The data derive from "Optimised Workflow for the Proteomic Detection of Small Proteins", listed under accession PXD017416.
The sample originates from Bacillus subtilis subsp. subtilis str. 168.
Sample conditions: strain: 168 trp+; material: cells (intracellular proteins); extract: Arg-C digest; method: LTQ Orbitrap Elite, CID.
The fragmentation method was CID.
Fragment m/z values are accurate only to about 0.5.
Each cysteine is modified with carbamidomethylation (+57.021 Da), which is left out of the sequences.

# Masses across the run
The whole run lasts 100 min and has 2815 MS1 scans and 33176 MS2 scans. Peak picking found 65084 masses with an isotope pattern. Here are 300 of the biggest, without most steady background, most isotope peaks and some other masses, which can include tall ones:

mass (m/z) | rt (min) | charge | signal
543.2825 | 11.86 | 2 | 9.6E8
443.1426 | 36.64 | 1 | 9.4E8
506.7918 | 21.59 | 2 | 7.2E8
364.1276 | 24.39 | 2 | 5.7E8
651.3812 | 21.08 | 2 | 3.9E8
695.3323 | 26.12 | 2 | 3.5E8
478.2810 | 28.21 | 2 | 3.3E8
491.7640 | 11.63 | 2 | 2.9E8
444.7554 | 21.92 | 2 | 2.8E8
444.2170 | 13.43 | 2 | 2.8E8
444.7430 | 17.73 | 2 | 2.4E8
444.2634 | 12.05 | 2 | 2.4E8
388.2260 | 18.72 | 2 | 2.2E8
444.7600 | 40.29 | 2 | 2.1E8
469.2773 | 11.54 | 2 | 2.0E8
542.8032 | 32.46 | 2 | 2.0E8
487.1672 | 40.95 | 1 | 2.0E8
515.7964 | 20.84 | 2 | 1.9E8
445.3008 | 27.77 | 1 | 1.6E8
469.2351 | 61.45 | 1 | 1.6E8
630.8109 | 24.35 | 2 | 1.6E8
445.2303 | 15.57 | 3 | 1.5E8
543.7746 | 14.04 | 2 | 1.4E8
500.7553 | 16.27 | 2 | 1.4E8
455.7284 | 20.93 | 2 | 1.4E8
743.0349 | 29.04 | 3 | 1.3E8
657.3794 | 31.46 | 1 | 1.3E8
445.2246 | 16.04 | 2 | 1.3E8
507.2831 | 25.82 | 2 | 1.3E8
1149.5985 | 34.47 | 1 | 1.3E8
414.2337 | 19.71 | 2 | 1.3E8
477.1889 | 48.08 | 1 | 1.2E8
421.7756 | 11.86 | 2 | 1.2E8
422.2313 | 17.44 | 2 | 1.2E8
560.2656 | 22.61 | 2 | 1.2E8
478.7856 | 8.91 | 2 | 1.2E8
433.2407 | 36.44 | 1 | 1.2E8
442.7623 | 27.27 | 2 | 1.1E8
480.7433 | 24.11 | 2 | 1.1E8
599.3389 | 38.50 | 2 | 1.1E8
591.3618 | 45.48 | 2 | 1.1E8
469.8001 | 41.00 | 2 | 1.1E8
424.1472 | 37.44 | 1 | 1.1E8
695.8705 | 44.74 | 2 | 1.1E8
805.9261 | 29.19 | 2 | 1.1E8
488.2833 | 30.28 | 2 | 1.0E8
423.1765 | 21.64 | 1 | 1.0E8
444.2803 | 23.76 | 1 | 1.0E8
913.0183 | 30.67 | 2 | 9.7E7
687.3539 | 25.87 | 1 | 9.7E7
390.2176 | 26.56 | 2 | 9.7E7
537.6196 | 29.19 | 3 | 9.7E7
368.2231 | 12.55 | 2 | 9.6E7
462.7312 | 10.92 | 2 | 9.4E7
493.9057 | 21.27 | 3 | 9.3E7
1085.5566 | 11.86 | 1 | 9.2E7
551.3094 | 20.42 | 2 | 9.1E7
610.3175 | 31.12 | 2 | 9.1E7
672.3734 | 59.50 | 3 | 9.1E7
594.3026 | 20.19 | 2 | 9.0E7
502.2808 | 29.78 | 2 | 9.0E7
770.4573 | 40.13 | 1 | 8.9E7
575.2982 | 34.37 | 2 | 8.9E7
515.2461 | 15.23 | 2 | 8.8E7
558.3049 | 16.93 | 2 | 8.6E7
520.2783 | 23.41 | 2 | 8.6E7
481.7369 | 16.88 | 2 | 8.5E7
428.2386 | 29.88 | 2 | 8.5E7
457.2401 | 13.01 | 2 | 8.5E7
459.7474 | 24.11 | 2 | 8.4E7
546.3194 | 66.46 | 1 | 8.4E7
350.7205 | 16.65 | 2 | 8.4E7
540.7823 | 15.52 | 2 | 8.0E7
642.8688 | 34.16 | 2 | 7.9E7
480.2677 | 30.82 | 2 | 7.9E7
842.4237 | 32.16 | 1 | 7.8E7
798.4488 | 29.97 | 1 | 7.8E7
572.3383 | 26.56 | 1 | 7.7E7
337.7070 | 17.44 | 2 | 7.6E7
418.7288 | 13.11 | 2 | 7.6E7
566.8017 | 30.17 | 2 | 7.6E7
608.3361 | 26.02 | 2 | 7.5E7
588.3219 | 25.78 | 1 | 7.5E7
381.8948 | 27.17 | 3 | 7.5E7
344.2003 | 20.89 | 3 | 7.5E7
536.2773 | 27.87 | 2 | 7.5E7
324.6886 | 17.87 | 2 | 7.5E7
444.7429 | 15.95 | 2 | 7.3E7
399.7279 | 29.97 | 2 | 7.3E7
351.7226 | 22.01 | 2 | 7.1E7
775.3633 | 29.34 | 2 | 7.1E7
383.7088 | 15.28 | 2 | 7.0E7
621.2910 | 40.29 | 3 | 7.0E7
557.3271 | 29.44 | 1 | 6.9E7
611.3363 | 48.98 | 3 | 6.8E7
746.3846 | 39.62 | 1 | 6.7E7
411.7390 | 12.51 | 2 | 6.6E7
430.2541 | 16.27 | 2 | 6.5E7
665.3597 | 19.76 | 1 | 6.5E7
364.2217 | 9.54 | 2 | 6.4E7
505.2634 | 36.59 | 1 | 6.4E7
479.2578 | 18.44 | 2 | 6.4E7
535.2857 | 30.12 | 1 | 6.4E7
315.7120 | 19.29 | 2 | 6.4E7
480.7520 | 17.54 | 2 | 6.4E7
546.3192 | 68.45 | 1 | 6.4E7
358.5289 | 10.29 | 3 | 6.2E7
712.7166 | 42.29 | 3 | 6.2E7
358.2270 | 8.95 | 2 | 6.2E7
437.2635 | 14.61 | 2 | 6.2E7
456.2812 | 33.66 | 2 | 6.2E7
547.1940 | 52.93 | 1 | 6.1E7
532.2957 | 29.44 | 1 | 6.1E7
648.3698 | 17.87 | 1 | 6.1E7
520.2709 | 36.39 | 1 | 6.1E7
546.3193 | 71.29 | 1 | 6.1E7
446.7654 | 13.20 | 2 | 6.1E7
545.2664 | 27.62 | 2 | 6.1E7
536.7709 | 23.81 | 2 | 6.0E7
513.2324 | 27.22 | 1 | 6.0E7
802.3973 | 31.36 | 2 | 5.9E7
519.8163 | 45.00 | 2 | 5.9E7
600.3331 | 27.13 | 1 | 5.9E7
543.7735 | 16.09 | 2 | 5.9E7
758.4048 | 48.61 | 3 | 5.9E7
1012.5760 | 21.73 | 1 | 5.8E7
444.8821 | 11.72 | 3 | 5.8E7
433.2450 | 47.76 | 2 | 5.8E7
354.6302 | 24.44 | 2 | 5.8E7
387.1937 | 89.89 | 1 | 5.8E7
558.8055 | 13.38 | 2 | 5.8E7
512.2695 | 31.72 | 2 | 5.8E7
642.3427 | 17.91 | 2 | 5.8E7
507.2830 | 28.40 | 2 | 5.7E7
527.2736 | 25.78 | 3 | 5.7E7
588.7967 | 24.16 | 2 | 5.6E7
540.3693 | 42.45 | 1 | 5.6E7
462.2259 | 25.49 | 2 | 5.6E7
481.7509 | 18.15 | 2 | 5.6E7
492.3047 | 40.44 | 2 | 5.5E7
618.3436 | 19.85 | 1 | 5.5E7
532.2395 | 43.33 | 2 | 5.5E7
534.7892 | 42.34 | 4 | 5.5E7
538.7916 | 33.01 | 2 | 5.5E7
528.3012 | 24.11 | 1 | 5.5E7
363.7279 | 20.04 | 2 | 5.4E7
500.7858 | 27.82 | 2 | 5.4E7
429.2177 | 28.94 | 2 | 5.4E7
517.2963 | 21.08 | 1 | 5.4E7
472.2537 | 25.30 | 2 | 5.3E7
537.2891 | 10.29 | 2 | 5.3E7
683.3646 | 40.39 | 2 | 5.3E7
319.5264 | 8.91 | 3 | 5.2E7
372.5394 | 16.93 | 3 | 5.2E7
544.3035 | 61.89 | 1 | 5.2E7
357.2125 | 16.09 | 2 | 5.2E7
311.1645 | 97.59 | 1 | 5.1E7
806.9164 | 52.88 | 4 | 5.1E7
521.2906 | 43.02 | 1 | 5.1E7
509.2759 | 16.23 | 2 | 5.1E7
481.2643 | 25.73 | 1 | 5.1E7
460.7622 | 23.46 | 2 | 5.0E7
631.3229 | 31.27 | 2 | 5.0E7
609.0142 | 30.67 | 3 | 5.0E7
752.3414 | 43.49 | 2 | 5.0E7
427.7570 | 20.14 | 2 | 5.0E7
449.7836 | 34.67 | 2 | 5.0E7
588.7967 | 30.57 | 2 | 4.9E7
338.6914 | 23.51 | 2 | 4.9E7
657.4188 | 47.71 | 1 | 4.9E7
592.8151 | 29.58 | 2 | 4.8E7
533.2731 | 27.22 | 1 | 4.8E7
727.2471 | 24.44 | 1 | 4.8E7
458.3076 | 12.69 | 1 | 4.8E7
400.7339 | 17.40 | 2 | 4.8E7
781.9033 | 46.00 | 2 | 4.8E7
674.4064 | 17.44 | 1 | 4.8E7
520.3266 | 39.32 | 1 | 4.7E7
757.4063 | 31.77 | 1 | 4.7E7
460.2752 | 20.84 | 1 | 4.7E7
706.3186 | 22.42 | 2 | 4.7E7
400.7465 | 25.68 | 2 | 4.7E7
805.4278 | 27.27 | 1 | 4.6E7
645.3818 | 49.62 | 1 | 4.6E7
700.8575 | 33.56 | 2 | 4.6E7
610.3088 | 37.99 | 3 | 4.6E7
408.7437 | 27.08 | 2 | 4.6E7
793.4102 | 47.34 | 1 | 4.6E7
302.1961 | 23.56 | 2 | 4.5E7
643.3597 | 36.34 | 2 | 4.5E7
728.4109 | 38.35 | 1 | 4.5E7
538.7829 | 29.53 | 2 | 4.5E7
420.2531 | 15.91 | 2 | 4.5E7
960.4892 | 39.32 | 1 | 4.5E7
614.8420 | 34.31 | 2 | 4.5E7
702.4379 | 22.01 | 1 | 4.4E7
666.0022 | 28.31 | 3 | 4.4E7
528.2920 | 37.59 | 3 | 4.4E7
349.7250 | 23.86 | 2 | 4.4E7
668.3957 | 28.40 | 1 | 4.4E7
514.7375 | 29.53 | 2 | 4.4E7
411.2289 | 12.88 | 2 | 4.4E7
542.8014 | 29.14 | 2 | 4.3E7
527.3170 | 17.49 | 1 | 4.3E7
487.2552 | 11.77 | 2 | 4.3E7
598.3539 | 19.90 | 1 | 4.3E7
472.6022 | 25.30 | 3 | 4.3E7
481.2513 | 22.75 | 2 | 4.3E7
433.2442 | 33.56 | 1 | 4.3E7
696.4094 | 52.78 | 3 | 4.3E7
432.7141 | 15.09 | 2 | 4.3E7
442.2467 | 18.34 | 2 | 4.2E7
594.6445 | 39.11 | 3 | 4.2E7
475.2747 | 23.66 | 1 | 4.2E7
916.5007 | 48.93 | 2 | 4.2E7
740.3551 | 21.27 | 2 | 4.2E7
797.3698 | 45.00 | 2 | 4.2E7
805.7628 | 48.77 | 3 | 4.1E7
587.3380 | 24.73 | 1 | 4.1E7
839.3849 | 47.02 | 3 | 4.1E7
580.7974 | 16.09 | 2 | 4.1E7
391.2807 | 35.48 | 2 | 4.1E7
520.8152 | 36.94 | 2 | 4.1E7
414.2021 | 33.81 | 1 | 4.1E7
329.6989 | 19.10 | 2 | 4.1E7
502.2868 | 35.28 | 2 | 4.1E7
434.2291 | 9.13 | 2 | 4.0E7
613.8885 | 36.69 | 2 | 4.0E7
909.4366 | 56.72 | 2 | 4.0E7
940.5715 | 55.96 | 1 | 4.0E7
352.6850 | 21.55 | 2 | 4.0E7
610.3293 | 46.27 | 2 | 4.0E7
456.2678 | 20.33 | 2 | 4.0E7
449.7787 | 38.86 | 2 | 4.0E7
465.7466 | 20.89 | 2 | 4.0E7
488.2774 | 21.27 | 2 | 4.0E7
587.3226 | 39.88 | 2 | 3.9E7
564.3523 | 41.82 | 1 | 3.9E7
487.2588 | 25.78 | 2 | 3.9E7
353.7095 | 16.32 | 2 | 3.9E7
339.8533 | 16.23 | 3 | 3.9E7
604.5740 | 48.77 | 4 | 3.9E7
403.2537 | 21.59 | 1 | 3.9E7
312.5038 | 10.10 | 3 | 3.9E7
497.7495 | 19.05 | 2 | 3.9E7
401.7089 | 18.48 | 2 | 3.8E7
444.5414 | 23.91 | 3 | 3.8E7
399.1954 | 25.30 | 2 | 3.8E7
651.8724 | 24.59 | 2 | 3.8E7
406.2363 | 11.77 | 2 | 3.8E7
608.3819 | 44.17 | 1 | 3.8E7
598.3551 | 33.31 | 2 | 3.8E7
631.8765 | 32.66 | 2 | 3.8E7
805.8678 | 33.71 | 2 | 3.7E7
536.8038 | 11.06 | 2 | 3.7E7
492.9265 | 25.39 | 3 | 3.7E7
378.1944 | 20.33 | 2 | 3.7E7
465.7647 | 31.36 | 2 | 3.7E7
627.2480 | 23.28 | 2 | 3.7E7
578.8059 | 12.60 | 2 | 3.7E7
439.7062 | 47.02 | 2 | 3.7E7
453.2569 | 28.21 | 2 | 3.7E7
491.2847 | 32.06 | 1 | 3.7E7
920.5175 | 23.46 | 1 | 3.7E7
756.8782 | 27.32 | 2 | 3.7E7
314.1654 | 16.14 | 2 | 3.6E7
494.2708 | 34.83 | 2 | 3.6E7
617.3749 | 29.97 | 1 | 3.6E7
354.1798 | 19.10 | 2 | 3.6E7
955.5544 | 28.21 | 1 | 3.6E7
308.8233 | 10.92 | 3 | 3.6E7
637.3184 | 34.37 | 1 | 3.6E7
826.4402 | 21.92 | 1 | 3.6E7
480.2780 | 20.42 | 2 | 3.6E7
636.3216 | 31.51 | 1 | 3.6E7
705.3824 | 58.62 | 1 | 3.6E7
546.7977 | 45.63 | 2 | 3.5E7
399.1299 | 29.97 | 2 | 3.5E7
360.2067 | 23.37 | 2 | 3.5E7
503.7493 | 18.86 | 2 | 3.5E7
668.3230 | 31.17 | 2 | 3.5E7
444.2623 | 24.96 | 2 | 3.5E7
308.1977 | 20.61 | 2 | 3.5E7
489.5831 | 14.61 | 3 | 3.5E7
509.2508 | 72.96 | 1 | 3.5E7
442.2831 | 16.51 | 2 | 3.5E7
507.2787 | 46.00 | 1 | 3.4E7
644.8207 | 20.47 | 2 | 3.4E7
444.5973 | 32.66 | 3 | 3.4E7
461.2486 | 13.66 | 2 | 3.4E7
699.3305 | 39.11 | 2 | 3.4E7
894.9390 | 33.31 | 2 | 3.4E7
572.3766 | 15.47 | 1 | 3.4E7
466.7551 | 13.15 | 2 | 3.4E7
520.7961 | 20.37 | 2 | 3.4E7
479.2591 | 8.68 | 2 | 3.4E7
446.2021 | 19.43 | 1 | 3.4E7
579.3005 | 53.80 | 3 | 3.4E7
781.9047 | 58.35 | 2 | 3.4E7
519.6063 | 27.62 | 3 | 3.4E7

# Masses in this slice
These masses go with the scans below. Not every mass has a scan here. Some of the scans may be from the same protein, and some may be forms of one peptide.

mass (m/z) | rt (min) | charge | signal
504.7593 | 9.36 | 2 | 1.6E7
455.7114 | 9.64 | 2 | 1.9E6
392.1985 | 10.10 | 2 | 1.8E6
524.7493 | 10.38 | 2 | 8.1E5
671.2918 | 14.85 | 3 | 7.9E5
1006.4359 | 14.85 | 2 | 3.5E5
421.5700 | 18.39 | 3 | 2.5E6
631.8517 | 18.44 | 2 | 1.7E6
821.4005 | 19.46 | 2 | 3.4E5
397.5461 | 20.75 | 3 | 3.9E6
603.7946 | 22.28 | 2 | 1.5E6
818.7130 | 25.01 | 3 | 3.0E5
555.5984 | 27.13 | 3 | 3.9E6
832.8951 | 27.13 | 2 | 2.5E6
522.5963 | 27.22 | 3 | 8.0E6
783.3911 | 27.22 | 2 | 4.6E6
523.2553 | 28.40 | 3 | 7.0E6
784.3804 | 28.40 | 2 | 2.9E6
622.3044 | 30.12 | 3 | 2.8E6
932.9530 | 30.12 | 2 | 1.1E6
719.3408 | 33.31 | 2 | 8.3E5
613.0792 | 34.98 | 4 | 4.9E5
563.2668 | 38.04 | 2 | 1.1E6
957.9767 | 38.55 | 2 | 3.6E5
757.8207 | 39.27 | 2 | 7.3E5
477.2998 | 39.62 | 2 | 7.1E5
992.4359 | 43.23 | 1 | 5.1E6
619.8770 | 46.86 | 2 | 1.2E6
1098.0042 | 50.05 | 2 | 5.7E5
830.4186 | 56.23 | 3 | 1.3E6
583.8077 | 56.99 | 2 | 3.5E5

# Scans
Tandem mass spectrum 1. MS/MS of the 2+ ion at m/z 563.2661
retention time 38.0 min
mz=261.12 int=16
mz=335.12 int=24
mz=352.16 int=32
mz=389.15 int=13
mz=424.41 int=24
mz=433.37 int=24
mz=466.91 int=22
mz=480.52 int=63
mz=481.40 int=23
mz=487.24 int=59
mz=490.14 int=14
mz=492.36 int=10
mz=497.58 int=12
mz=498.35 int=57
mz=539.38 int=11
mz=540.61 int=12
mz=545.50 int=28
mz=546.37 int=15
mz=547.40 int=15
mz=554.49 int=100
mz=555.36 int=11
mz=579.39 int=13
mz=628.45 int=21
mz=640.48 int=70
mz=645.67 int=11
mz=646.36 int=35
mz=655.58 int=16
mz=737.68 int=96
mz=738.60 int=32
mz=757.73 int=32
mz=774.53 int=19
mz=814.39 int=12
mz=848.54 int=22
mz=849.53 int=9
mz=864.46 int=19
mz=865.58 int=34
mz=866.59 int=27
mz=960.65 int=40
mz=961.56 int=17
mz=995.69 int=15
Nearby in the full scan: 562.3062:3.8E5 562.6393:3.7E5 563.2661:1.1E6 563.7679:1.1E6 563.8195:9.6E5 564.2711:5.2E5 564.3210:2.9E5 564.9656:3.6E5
Leading candidate: MEQGTVKWF
Conf.: good
Peak assignments:
b2	261.12
y2	352.16
b3	389.15
y7++	433.37
y3	480.52
y3 M+1	481.40
precursor-H2O++	554.49
y4	579.39
b6-H2O	628.45
b6	646.36
y6	737.68
y6 M+1	738.60
b7	774.53
y7-NH3	848.54
y7-NH3 M+1	849.53
y7	865.58
b8	960.65
b8 M+1	961.56

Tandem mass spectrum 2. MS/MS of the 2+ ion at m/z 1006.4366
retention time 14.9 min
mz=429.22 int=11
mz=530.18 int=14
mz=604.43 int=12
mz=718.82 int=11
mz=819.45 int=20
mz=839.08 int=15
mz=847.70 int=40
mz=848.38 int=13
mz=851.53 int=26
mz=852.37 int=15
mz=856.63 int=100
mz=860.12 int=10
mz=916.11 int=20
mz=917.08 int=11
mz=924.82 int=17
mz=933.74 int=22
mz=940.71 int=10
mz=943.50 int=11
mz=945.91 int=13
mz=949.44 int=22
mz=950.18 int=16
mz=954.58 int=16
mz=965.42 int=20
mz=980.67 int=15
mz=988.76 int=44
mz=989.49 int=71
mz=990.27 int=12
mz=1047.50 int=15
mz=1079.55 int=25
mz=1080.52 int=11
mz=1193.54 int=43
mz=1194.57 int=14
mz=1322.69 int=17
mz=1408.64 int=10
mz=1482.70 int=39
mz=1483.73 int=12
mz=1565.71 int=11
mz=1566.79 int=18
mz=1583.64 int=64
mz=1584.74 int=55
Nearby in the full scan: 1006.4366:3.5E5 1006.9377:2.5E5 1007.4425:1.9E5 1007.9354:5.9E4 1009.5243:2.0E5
Leading candidate: NWKTCENNNSCTNLEK
Conf.: firm
Peak assignments:
b3	429.22
b4	530.18
y5	604.43
b6	819.45
y14-H2O++	847.70
y7	851.53
y7 M+1	852.37
y14++	856.63
b15++ or b7	933.74
y15-H2O++	940.71
y15++	949.44
y8	965.42
b8	1047.50
y9	1079.55
y9 M+1	1080.52
y10	1193.54
y10 M+1	1194.57
y11	1322.69
b11	1408.64
y12	1482.70
y12 M+1	1483.73
y13-H2O	1565.71
y13-NH3	1566.79
y13	1583.64
y13 M+1	1584.74

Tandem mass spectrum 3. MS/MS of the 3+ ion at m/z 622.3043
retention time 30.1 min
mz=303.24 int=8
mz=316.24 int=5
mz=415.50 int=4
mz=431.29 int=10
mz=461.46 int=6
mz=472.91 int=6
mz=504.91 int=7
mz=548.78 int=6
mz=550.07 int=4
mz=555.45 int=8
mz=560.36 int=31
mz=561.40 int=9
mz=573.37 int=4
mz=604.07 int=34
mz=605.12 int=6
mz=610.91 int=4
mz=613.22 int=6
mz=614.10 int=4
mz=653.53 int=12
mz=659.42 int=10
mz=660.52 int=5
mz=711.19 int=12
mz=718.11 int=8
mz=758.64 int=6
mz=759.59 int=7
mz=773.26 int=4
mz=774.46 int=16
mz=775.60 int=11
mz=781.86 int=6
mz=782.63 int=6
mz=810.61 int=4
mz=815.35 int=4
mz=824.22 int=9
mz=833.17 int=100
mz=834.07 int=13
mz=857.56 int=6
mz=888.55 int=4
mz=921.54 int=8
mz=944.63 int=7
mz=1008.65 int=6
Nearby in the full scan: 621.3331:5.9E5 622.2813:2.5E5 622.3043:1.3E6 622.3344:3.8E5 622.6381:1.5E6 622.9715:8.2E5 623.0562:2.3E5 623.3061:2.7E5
Leading candidate: SLDEGQKVSFDVEQGAR
Conf.: firm
Peak assignments:
y3	303.24
b3	316.24
y4	431.29
y8++	461.46
b9++	472.91
y9++	504.91
y5	560.36
y5 M+1	561.40
b11++	604.07
b12++	653.53
y6	659.42
y6 M+1	660.52
y13++	711.19
b13++	718.11
y7	774.46
b14++	781.86
b15++	810.61
y15-H2O++	824.22
y15++	833.17
b8	857.56
y8	921.54
b9	944.63
y9	1008.65

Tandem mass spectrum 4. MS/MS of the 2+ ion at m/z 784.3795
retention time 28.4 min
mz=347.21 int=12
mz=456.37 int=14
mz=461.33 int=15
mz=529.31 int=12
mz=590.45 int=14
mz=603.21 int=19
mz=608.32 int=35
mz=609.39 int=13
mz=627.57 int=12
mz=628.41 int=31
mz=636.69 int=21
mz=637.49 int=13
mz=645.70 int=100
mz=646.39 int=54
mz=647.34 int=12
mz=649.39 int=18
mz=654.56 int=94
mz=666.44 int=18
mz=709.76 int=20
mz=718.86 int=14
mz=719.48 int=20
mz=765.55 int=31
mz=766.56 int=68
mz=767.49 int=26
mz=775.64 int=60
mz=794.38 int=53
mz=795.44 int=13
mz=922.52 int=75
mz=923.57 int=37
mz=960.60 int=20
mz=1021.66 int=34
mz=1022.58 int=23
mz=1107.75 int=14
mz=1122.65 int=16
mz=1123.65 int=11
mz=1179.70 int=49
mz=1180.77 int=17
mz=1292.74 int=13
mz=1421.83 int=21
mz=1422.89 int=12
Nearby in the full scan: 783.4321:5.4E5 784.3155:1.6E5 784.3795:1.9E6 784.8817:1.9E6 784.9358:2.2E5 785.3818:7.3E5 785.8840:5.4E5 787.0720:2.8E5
Relative to scan 1, this peptide measures about 442.23 Da heavier. Shared peaks include scan 1's b6 and b8. Moved by the same mass, divided by the ion's charge: scan 1's y2 to 794.38 (y6 here), y3 to 922.52 (y7 here), y4 to 1021.66 (y8 here), y6 to 1179.70 (y10 here), y7++ to 654.56 (y11++ here).
Leading candidate: MEQGTVKWFNAEK
Conf.: firm
Peak assignments:
y3	347.21
y4	461.33
b5-H2O	529.31
y10++ or y5-H2O	590.45
y5	608.32
y5 M+1	609.39
b6-H2O	628.41
b6	646.39
b6 M+1	647.34
y11++	654.56
y12++	718.86
precursor-H2O++	775.64
y6	794.38
y6 M+1	795.44
y7	922.52
y7 M+1	923.57
b8	960.60
y8	1021.66
y8 M+1	1022.58
b9	1107.75
y9	1122.65
y9 M+1	1123.65
y10	1179.70
y10 M+1	1180.77
b11	1292.74
b12	1421.83
b12 M+1	1422.89

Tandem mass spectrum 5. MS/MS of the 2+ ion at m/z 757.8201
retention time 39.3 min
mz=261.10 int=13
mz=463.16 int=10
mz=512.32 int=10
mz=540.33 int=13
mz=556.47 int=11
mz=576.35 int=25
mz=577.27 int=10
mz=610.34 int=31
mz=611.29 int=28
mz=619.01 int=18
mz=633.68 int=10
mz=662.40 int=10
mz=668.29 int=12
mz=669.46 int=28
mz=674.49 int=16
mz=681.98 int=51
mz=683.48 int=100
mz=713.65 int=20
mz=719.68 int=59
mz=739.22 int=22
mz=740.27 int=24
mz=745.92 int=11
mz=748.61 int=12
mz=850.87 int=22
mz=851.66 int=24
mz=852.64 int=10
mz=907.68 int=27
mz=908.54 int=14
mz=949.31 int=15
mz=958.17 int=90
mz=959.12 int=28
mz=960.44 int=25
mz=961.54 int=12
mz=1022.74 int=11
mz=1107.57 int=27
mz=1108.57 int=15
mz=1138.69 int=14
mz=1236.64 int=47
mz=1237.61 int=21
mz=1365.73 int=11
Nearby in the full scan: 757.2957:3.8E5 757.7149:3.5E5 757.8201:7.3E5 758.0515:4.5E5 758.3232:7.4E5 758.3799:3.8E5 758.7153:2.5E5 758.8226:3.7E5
Leading candidate: VGGYYKEYFEEM
Conf.: good
Peak assignments:
y2-H2O	261.10
a5	512.32
b5	540.33
b10++	619.01
b6	668.29
b11++	683.48
b8	960.44
b8 M+1	961.54
b9	1107.57
b9 M+1	1108.57
y8	1138.69
b10	1236.64
b10 M+1	1237.61
b11	1365.73

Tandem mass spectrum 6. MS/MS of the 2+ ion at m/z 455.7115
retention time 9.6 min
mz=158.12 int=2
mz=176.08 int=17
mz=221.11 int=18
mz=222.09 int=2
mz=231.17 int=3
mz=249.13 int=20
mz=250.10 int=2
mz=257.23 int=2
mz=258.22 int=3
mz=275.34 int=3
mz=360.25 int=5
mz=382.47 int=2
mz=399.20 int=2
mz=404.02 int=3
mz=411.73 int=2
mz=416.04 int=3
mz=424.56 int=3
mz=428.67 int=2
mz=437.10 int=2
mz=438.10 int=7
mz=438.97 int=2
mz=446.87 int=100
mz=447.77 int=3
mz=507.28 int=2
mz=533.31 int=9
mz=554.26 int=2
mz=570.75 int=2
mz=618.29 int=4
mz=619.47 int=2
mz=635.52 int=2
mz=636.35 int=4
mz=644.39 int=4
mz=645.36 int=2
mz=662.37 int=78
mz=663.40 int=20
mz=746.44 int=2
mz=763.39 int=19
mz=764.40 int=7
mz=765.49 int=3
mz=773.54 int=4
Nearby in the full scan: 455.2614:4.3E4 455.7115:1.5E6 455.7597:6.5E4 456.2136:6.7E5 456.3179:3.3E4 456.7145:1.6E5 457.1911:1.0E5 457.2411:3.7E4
Leading candidate: FTEEEQK
Conf.: firm
Peak assignments:
a2	221.11
b2-H2O	231.17
b2	249.13
y2-H2O	257.23
y2	275.34
b3-H2O	360.25
precursor-H2O++	446.87
b4	507.28
y4	533.31
b5-H2O	618.29
b5	636.35
y5-H2O	644.39
y5	662.37
y5 M+1	663.40
y6	763.39
b6	764.40
b6 M+1	765.49

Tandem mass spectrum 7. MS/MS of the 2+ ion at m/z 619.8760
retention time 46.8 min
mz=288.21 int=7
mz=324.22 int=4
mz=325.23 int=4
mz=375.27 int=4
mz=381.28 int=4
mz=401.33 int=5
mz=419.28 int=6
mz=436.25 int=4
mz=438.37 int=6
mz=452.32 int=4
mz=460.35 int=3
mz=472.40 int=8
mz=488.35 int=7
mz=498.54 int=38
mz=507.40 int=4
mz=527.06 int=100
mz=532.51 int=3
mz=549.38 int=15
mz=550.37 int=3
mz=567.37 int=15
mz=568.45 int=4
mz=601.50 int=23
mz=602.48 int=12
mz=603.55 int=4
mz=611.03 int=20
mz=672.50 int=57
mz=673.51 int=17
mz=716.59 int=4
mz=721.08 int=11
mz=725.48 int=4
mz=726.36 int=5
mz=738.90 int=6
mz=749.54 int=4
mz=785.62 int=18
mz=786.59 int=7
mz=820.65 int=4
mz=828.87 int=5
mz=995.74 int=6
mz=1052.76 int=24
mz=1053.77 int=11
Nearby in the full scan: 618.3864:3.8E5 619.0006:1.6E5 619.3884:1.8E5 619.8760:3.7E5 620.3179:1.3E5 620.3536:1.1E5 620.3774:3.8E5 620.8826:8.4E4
Leading candidate: SVGPLLAEAIIR
Conf.: firm
Peak assignments:
y2	288.21
b4-NH3	324.22
y3	401.33
b5-H2O	436.25
y4	472.40
y9++	498.54
y10++	527.06
b6-H2O	549.38
b6-H2O M+1	550.37
b6	567.37
b6 M+1	568.45
y5	601.50
precursor-H2O++	611.03
y6	672.50
y6 M+1	673.51
b8-H2O	749.54
y7	785.62
y7 M+1	786.59
b9-H2O	820.65
y9	995.74
y10	1052.76
y10 M+1	1053.77

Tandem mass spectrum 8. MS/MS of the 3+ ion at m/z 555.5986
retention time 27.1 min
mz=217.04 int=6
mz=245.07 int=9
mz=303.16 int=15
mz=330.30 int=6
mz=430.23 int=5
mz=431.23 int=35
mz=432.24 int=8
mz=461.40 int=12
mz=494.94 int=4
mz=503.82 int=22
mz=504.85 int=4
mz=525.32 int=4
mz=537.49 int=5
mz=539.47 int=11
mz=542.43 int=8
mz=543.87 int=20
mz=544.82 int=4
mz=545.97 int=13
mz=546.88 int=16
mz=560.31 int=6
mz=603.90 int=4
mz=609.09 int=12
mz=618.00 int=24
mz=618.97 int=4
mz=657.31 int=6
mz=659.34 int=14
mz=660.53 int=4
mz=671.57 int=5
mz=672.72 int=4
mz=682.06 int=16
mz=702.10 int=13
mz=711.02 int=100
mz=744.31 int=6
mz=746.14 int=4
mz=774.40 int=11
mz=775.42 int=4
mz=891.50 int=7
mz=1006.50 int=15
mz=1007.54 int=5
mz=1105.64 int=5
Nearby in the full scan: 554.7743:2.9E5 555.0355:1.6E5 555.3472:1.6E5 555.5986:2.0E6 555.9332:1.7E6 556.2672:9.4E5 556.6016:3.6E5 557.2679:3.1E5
Compared with scan 3, the neutral mass is about 200.12 Da lighter. Shared peaks include that scan's y3, y4, y5, y6, y7, y8++ and y13++. Moved by the same mass, divided by the ion's charge: that scan's b8 to 657.31 (b6 here), b9 to 744.31 (b7 here), b11++ to 503.82 (b9++ here), b13++ to 618.00 (b11++ here), b14++ to 682.06 (b12++ here).
Leading candidate: DEGQKVSFDVEQGAR
Conf.: firm
Peak assignments:
a2	217.04
b2	245.07
y3	303.16
y6++	330.30
b4	430.23
y4	431.23
y4 M+1	432.24
y8++	461.40
b9++	503.82
y5	560.31
b11++	618.00
b6	657.31
y6	659.34
y6 M+1	660.53
b12++	682.06
y13-H2O++ or b13-NH3++	702.10
y13++	711.02
b7	744.31
b14++	746.14
y7	774.40
b8	891.50
b9	1006.50
b9 M+1	1007.54
b10	1105.64

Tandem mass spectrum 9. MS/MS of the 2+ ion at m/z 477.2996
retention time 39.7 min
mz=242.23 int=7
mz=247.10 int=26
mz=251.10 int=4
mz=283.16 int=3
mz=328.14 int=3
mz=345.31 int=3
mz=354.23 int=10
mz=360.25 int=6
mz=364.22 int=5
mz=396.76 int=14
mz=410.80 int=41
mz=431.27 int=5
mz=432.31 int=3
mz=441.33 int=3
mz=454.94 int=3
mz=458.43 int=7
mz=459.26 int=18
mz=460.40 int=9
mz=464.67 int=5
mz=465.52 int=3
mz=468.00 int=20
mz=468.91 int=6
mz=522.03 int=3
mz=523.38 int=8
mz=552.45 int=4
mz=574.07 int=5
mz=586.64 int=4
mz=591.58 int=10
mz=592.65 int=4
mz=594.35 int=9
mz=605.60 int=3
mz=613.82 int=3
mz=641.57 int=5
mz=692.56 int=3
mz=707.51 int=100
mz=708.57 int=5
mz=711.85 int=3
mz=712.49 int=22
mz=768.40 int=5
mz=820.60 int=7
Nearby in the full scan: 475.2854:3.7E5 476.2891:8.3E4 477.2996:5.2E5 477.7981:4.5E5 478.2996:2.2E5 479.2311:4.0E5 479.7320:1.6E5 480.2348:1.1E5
Leading candidate: LKAPIAIID
Conf.: good
Peak assignments:
b2	242.23
y2	247.10
b7++	354.23
y3	360.25
b8++	410.80
y4	431.27
b5	523.38
b6	594.35
b7	707.51
b7 M+1	708.57
y7	712.49
b8	820.60

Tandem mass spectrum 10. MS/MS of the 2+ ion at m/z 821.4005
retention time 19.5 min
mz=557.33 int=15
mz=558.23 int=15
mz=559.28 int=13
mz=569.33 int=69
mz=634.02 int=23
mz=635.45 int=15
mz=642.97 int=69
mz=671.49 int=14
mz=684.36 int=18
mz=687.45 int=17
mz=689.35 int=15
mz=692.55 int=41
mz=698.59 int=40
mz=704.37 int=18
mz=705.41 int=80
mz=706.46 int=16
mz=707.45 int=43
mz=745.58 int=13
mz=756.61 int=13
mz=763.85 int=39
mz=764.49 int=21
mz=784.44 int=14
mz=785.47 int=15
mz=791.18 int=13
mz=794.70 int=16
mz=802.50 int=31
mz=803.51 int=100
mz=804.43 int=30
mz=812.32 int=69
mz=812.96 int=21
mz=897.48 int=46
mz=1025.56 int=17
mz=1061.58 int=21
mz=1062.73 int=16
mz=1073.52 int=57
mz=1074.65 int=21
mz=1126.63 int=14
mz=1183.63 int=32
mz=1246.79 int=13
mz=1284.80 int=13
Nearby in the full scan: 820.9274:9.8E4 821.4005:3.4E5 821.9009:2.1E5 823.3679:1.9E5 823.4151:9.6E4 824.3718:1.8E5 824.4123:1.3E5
Leading candidate: DIETGTKNVDGTTYK
Conf.: firm
Peak assignments:
y5	569.33
y12-H2O++	634.02
y12++	642.97
y6	684.36
y13++	707.45
y14++	763.85
precursor-H2O++	812.32
y8	897.48
y9	1025.56
b10	1073.52
b10 M+1	1074.65
y10	1126.63
y11	1183.63
y12	1284.80

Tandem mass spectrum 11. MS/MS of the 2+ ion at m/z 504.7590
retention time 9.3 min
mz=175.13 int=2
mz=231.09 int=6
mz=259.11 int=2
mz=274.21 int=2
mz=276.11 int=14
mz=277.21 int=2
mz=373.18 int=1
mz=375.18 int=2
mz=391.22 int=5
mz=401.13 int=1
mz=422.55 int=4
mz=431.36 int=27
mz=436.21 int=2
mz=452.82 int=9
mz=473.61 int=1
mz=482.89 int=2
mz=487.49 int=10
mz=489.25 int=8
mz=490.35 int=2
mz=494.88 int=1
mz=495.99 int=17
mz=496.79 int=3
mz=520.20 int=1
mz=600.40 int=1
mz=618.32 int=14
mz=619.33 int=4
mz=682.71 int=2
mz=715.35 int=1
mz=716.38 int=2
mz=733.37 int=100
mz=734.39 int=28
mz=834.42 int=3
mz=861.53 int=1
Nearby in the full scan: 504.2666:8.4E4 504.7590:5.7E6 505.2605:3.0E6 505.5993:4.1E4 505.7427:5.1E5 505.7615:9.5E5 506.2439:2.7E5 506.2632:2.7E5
Leading candidate: FQQTIDTR
Conf.: fair
Peak assignments:
y1	175.13
b2 or y2	276.11
y3	391.22
y7++	431.36
precursor-H2O++	495.99
b5	618.32
b5 M+1	619.33
y6	733.37
y6 M+1	734.39
b7	834.42

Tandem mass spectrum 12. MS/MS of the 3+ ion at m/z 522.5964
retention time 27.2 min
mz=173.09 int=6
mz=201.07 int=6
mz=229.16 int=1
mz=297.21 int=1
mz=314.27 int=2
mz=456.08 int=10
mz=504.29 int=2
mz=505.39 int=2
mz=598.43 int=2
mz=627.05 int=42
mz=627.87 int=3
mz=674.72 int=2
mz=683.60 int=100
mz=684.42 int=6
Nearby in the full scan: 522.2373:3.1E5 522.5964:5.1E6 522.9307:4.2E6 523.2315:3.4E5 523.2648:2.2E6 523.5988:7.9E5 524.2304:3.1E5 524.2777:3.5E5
Leading candidate: SLIGERFTEEEQK
Conf.: good
Peak assignments:
a2	173.09
b2	201.07
b3	314.27
y7++ or y11+++	456.08
y9++	598.43
y10++	627.05
y11++	683.60

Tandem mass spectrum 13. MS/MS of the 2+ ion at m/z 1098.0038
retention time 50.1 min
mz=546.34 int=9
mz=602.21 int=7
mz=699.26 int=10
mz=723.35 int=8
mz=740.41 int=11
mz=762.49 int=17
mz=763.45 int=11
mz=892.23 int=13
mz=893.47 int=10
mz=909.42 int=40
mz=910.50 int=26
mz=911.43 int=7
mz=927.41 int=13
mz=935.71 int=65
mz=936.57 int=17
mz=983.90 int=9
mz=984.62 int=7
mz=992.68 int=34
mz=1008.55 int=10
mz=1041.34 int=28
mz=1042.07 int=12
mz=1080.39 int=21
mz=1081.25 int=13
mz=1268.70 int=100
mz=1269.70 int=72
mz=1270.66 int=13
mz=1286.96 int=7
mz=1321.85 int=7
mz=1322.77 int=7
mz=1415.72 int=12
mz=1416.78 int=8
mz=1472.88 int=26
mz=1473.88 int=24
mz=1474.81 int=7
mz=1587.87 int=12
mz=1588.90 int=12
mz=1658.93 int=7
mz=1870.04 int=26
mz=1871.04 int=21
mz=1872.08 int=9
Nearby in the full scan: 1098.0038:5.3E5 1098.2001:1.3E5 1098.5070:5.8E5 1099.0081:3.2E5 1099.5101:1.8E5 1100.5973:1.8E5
Leading candidate: NPNPNADGFPYVFTDEELR
Conf.: firm
Peak assignments:
y4	546.34
b7	723.35
y6	762.49
y7	909.42
b9	927.41
y16++	935.71
y17++	992.68
y8	1008.55
y18++	1041.34
y10	1268.70
y10 M+1	1269.70
y11	1415.72
y12	1472.88
y12 M+1	1473.88
y13	1587.87
y13 M+1	1588.90
y14	1658.93
y16	1870.04
y16 M+1	1871.04

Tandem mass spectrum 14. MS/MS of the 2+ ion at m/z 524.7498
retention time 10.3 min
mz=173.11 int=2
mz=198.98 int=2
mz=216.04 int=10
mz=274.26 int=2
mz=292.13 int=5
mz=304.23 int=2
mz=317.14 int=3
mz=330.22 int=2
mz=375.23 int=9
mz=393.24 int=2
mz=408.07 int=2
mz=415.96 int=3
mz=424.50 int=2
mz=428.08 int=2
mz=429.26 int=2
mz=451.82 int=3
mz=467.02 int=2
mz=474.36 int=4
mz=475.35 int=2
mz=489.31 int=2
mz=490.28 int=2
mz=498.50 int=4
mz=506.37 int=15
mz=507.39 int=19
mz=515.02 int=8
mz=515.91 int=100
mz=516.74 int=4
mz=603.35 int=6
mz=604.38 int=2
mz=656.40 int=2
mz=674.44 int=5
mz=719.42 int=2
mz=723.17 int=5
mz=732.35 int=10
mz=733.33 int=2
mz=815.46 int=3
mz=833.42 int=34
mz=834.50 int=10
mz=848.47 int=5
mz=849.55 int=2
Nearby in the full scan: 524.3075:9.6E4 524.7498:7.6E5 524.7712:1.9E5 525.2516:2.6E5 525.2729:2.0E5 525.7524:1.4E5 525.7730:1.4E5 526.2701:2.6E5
Leading candidate: SQTEEVAER
Conf.: firm
Peak assignments:
b2	216.04
y2	304.23
b3	317.14
y3	375.23
y4	474.36
y4 M+1	475.35
precursor-H2O++	515.91
y5	603.35
y5 M+1	604.38
b6-H2O	656.40
b6	674.44
y6	732.35
y6 M+1	733.33
y7-H2O	815.46
y7	833.42
y7 M+1	834.50

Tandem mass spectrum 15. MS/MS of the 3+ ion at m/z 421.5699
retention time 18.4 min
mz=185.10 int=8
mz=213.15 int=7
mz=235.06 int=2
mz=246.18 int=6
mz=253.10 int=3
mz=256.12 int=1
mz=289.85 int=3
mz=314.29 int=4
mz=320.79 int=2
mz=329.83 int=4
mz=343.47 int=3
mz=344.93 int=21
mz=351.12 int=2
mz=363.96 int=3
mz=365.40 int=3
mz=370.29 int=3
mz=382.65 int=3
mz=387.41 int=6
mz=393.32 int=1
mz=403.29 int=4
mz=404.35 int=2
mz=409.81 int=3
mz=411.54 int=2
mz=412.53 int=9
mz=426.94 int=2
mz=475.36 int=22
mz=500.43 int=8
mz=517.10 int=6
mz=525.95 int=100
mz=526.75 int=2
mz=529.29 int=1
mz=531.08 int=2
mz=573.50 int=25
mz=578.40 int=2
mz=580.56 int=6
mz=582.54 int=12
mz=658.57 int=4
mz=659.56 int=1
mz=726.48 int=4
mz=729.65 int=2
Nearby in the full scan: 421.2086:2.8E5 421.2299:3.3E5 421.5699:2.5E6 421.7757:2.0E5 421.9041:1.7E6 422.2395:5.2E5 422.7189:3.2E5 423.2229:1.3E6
Leading candidate: VLTPGKEYEVK
Conf.: firm
Peak assignments:
a2	185.10
b2	213.15
y2	246.18
b3	314.29
y9-H2O+++	344.93
y8++	475.36
y9++	525.95
y10-H2O++	573.50
y10++	582.54

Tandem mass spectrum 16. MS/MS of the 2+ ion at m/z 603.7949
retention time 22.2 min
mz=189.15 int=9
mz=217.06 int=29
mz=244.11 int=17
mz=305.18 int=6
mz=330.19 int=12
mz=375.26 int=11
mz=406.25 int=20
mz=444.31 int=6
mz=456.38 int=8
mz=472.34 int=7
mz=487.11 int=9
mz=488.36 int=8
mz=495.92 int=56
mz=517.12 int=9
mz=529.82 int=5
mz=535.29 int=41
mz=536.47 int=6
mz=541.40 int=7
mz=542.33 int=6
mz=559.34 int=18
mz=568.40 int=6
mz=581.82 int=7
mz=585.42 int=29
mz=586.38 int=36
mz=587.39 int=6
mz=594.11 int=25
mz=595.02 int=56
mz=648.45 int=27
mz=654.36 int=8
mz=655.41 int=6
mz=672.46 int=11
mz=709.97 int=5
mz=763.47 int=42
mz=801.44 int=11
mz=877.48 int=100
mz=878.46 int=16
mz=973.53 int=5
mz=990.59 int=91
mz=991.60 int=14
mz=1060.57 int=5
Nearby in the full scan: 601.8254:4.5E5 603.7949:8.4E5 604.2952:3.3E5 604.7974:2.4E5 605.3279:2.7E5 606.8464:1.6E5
Leading candidate: SEINDIETGTK
Conf.: firm
Peak assignments:
a2	189.15
b2	217.06
y3	305.18
b3	330.19
y4	406.25
b4	444.31
y9++	495.92
y5	535.29
y5 M+1	536.47
b5-H2O	541.40
b5	559.34
precursor-H2O++	595.02
y6	648.45
b6-H2O	654.36
b6	672.46
y7	763.47
b7	801.44
y8	877.48
y8 M+1	878.46
y9-NH3	973.53
y9	990.59
y9 M+1	991.60
b10	1060.57

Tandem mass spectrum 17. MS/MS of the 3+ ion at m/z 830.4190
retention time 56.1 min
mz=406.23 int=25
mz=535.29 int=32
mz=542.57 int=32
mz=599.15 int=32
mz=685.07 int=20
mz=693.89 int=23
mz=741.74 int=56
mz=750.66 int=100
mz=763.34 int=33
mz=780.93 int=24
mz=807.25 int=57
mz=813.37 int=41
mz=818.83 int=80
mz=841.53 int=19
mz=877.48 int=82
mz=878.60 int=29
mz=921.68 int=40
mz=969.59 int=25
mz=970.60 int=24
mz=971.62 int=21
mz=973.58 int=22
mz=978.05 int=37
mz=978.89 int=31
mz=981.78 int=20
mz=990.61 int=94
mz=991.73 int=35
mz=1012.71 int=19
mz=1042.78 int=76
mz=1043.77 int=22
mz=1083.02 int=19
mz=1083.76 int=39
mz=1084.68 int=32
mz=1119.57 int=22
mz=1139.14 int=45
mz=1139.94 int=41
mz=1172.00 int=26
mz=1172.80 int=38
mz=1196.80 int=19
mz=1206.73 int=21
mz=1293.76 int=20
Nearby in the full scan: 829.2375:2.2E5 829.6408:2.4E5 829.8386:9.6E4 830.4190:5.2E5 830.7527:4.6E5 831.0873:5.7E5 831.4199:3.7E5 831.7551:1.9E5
Against scan 16, the neutral mass is about 1282.66 Da heavier. Shared peaks include scan 16's y4, y5, y7, y8 and y9.
Leading candidate: INHEYAIELLSSEINDIETGTK
Conf.: firm
Peak assignments:
y4	406.23
y5	535.29
b9++	542.57
b10++	599.15
b13++	750.66
y7	763.34
b14++	807.25
b7	841.53
y8	877.48
y8 M+1	878.60
b16++	921.68
y9-NH3	973.58
b17++	978.05
y9	990.61
y9 M+1	991.73
b18++	1042.78
y10	1119.57
b21++	1172.00
b10	1196.80
y11	1206.73
y12	1293.76

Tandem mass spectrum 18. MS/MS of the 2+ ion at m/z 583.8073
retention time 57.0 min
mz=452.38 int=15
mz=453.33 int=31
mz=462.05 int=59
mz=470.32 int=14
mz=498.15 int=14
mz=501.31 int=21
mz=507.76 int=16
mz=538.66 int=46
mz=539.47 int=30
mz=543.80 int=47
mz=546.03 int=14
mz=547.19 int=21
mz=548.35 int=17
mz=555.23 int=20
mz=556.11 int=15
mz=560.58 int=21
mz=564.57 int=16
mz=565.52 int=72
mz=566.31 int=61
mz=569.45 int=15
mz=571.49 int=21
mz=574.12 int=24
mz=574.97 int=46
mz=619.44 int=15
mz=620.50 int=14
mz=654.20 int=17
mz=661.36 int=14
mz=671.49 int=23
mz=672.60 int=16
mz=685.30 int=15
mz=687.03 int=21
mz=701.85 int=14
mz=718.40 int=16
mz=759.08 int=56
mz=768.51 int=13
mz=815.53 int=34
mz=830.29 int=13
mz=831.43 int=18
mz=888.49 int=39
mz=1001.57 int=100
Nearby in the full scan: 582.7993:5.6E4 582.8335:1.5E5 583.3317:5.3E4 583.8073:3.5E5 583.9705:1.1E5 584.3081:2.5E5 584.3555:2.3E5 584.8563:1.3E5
Leading candidate: not identified

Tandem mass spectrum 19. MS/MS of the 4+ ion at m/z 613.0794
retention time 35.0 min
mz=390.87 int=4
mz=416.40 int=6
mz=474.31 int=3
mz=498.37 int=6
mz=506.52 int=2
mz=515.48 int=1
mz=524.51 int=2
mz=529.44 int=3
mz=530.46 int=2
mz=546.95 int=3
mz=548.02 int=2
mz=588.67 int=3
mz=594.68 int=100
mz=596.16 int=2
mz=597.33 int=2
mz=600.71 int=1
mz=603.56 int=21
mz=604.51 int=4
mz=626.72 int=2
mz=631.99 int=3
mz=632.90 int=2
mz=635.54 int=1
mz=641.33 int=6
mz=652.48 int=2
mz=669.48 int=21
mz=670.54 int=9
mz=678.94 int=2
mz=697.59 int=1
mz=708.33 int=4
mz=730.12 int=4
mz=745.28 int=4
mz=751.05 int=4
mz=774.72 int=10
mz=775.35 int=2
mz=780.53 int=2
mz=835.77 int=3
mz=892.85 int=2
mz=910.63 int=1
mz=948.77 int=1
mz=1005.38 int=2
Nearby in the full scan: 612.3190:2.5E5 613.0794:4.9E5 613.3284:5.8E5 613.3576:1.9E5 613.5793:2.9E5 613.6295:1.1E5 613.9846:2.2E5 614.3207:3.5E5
Leading candidate: KAQLIDVREPNEFEGGHILGAR
Conf.: good
Peak assignments:
y8++	390.87
y4	416.40
y5	529.44
y16+++	594.68
b6	669.48
b6 M+1	670.54
y21+++	774.72
b14++	835.77

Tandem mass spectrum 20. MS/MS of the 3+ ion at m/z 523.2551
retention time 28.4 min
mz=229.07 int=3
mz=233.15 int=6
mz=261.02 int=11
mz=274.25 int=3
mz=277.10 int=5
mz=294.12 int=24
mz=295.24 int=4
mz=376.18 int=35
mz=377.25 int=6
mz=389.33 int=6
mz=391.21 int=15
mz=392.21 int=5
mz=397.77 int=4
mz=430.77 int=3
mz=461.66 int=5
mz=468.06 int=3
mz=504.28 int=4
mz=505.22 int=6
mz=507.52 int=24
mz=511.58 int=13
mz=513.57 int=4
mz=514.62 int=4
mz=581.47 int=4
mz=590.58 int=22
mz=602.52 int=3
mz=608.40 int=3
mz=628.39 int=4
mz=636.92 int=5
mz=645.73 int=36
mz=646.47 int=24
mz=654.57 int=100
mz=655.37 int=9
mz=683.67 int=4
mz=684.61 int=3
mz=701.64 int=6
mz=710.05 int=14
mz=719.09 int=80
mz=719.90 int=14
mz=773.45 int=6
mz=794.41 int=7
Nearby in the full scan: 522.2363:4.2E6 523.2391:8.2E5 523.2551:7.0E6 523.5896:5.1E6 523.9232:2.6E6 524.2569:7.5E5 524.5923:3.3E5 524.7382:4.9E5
Same neutral mass as scan 4, at another charge and at about the same time. Recurring here: that scan's b6, y5, y6, y11++ and y12++.
Leading candidate: MEQGTVKWFNAEK
Conf.: firm
Peak assignments:
b2	261.02
b3	389.33
y6++	397.77
y8++	511.58
y10++	590.58
y5	608.40
b6-H2O	628.39
y11-H2O++	645.73
b6	646.47
y11++	654.57
y12-H2O++	710.05
y12++	719.09
y6	794.41

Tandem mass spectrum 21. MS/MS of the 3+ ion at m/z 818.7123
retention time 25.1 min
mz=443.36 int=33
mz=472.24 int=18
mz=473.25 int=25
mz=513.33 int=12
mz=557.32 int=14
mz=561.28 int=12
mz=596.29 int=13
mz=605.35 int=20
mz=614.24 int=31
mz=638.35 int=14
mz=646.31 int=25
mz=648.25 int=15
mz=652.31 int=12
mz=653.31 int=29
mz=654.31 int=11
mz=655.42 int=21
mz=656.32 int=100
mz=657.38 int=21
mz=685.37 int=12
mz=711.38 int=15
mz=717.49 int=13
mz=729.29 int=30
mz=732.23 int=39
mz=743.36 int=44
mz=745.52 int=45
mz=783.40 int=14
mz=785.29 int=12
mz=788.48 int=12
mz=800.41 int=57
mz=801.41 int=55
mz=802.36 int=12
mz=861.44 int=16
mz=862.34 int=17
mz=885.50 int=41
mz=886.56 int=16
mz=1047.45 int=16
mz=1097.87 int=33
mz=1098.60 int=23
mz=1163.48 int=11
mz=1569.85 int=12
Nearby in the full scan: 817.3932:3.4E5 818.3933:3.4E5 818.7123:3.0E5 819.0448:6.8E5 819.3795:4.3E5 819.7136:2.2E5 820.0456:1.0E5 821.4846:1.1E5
Leading candidate: METNEQTMPTKYDPAAVEKDR
Conf.: firm
Peak assignments:
y8++	443.36
b5	605.35
y6	717.49
y19+++	732.23
y13++	745.52
b13++	785.29
y7	788.48
y15++	861.44
y8	885.50
y8 M+1	886.56
y18++	1047.45
y19++	1097.87
b10 or y10	1163.48
b13	1569.85

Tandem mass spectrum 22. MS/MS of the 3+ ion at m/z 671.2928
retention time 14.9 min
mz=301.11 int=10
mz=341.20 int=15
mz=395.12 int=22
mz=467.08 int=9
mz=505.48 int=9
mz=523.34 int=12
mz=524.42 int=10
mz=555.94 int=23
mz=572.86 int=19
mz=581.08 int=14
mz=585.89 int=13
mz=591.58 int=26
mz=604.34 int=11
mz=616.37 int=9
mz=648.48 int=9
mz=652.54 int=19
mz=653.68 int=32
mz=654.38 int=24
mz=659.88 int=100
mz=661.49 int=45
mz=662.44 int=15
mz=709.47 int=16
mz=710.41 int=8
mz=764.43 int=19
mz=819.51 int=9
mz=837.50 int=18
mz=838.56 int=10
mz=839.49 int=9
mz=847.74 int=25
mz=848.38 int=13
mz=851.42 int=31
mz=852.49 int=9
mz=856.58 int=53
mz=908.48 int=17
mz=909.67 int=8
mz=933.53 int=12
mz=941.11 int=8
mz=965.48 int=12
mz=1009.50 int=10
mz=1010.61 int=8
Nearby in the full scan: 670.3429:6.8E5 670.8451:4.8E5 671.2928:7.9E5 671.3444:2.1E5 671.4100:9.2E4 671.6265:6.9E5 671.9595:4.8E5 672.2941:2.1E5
The same neutral mass as scan 2, in a different charge state and at about the same time. Shared peaks include that scan's b6, y5, y7, y8 and y14++.
Leading candidate: NWKTCENNNSCTNLEK
Conf.: firm
Peak assignments:
b2	301.11
y5	604.34
y11++	661.49
y6	764.43
b6	819.51
y7	851.42
y7 M+1	852.49
y14++	856.58
b15++ or b7	933.53
y15-NH3++	941.11
y8	965.48

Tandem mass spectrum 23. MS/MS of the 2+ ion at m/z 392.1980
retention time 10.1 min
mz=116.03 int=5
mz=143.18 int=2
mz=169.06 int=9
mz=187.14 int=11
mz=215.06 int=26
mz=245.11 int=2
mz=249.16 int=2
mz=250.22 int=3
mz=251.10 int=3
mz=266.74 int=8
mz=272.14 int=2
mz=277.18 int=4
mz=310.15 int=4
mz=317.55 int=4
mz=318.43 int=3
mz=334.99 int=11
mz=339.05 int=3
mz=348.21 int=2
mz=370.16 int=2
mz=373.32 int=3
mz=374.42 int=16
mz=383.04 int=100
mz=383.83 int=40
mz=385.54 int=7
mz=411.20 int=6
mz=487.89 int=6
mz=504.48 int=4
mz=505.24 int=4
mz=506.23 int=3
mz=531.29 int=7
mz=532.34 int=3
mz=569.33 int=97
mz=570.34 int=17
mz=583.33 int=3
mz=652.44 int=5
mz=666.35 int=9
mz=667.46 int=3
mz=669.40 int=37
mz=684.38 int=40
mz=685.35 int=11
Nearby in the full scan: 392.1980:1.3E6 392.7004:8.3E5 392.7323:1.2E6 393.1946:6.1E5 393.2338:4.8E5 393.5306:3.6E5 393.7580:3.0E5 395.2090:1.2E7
Compared with scan 10, the neutral mass is about 858.40 Da lighter. The peaks in common include scan 10's y5 and y6. Shifted by that mass: scan 10's b10 to 215.06 (b2 here).
Leading candidate: VDGTTYK
Conf.: good
Peak assignments:
a2	187.14
b2	215.06
b3	272.14
y2	310.15
precursor-H2O++	383.04
y3	411.20
y5	569.33
y5 M+1	570.34
y6-H2O	666.35
y6-H2O M+1	667.46
y6	684.38
y6 M+1	685.35

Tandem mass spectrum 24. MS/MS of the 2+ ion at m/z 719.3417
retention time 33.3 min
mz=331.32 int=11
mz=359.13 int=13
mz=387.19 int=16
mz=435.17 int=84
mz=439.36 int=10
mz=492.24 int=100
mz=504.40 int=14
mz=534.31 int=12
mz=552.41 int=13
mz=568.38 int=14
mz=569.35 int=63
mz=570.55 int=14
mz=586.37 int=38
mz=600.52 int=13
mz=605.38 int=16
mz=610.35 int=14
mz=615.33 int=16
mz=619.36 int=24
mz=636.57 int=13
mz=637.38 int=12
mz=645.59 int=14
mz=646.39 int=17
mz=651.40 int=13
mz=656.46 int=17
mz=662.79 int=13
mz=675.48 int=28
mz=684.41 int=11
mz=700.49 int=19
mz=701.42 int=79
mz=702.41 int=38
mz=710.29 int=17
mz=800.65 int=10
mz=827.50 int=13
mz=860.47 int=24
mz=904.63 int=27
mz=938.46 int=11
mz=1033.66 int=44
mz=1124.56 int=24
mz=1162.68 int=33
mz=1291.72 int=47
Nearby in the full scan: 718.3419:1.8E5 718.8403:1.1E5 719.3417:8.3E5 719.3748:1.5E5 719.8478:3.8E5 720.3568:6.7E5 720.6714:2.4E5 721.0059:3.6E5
Leading candidate: SLIGERFTEEEQ
Conf.: firm
Peak assignments:
y3-H2O	387.19
y4	534.31
y10-H2O++	610.35
y10++	619.36
b11++	646.39
b6	656.46
precursor-H2O++	710.29
b8	904.63
y7	938.46
b9	1033.66
y9	1124.56
b10	1162.68
b11	1291.72

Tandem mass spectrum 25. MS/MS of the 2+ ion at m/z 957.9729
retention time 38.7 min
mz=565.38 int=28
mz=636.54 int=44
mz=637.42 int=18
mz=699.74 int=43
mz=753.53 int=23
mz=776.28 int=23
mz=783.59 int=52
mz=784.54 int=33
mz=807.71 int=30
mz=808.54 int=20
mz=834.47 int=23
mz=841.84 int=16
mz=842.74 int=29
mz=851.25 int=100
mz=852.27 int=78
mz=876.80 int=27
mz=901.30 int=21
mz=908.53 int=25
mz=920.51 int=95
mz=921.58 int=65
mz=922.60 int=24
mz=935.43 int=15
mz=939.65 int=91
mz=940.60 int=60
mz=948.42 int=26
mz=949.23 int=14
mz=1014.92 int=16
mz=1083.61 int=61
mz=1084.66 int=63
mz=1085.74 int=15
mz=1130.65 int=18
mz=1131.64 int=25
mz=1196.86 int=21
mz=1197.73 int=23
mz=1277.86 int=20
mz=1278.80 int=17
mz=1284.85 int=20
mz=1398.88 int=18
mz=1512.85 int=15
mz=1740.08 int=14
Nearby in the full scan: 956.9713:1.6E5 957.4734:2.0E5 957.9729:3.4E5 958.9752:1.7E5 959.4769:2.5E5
Leading candidate: LVSTDN[Deamidated]SLYHFAYQVR picked at isotope +1
Conf.: fair
Competing matches: LVSTDNSLYHFAYQ[Deamidated]VR picked at isotope +1, speculative
Peak assignments for the leading candidate:
y4	565.38
y5	636.54
y5 M+1	637.42
y11++	699.74
y6	783.59
y6 M+1	784.54
y15++	901.30
y7	920.51
y7 M+1	921.58
precursor-H2O++	948.42
y8	1083.61
b10	1131.64
y9	1196.86
y11	1398.88
b13	1512.85

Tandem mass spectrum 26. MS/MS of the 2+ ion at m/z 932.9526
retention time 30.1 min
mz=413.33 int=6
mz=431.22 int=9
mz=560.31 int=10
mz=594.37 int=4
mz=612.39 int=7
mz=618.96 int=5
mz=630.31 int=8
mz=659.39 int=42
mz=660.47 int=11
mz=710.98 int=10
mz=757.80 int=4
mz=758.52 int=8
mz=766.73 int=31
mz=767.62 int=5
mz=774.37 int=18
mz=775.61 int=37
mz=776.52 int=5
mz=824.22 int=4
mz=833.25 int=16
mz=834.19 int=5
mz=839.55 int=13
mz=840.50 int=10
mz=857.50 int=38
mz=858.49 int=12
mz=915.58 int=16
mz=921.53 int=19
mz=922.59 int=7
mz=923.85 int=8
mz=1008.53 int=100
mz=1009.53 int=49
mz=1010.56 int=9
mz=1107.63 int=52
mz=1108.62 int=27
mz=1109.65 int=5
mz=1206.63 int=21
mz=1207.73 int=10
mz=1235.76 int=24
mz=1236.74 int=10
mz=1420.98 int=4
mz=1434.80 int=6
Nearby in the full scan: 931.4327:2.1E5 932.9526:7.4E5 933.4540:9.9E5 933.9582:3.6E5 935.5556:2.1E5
The same neutral mass as scan 3, in a different charge state and at about the same time. Shared peaks include that scan's y4, y5, y6, y7, y8, y9, y13++ and y15++.
Leading candidate: SLDEGQKVSFDVEQGAR
Conf.: firm
Peak assignments:
y4-H2O	413.33
y4	431.22
y5	560.31
b6-H2O	612.39
b6	630.31
y6	659.39
y6 M+1	660.47
y13++	710.98
b7	758.52
y7	774.37
y14++	775.61
y15++	833.25
b8-H2O	839.55
b8	857.50
b8 M+1	858.49
y8	921.53
y8 M+1	922.59
precursor-H2O++	923.85
y9	1008.53
y9 M+1	1009.53
y10	1107.63
y10 M+1	1108.62
b11	1206.63
b11 M+1	1207.73
y11	1235.76
y11 M+1	1236.74
b13	1434.80

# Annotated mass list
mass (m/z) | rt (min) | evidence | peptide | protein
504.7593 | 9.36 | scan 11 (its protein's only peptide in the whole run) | FQQTIDTR (uncertain) | yukB, if the peptide is right (rests on one peptide)
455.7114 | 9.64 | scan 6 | FTEEEQK | ykzF
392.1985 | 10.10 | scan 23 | VDGTTYK | ykzF
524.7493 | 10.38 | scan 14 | SQTEEVAER | srfAD
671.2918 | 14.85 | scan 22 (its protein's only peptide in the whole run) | NWKTCENNNSCTNLEK | sdpA (rests on one peptide)
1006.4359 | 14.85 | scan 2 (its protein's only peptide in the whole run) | NWKTCENNNSCTNLEK | sdpA (rests on one peptide)
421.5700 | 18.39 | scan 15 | VLTPGKEYEVK | yozC
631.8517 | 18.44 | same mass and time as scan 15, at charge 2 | VLTPGKEYEVK | yozC
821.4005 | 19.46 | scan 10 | DIETGTKNVDGTTYK | ykzF
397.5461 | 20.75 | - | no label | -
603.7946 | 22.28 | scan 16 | SEINDIETGTK | ykzF
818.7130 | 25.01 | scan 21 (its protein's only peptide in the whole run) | METNEQTMPTKYDPAAVEKDR | valS (rests on one peptide)
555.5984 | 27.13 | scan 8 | DEGQKVSFDVEQGAR | cspC
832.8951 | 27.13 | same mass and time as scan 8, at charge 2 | DEGQKVSFDVEQGAR | cspC
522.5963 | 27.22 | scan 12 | SLIGERFTEEEQK | ykzF
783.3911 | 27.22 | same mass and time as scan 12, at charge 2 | SLIGERFTEEEQK | ykzF
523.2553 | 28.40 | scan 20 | MEQGTVKWFNAEK | cspC
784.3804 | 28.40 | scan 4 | MEQGTVKWFNAEK | cspC
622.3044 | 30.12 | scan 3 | SLDEGQKVSFDVEQGAR | cspC
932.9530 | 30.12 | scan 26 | SLDEGQKVSFDVEQGAR | cspC
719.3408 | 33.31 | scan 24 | SLIGERFTEEEQ | ykzF
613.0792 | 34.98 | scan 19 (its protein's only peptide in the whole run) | KAQLIDVREPNEFEGGHILGAR | yqhL (rests on one peptide)
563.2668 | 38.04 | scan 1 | MEQGTVKWF | cspC
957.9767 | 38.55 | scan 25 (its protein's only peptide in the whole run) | LVSTDN[Deamidated]SLYHFAYQVR picked at isotope +1 (uncertain) | ylqB (rests on one peptide)
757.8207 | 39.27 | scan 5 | VGGYYKEYFEEM | yozC
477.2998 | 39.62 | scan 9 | LKAPIAIID | prs
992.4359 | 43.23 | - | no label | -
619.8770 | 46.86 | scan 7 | SVGPLLAEAIIR | prs
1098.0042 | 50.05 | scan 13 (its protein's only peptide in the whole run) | NPNPNADGFPYVFTDEELR | nap (rests on one peptide)
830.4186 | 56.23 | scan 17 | INHEYAIELLSSEINDIETGTK | ykzF
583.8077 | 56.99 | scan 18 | no label | -

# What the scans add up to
- Scans 1, 3, 4, 8, 20 and 26: 4 peptides of Cold shock protein CspC (cspC, P39158). These scans cover residues 1-13 and 40-56 of its 66 residues.
- Scans 5 and 15: 2 peptides of Uncharacterized protein YozC (yozC, O31848). These scans cover residues 30-40 and 56-67 of its 67 residues.
- Scans 6, 10, 12, 16, 17, 23 and 24: 7 peptides of Uncharacterized protein YkzF (ykzF, O31697). These scans cover residues 4-16 and 23-52 of its 65 residues.
- Scans 7 and 9: 2 peptides of Ribose-phosphate pyrophosphokinase (prs, P14193). These scans cover residues 189-197 and 294-305 of its 317 residues.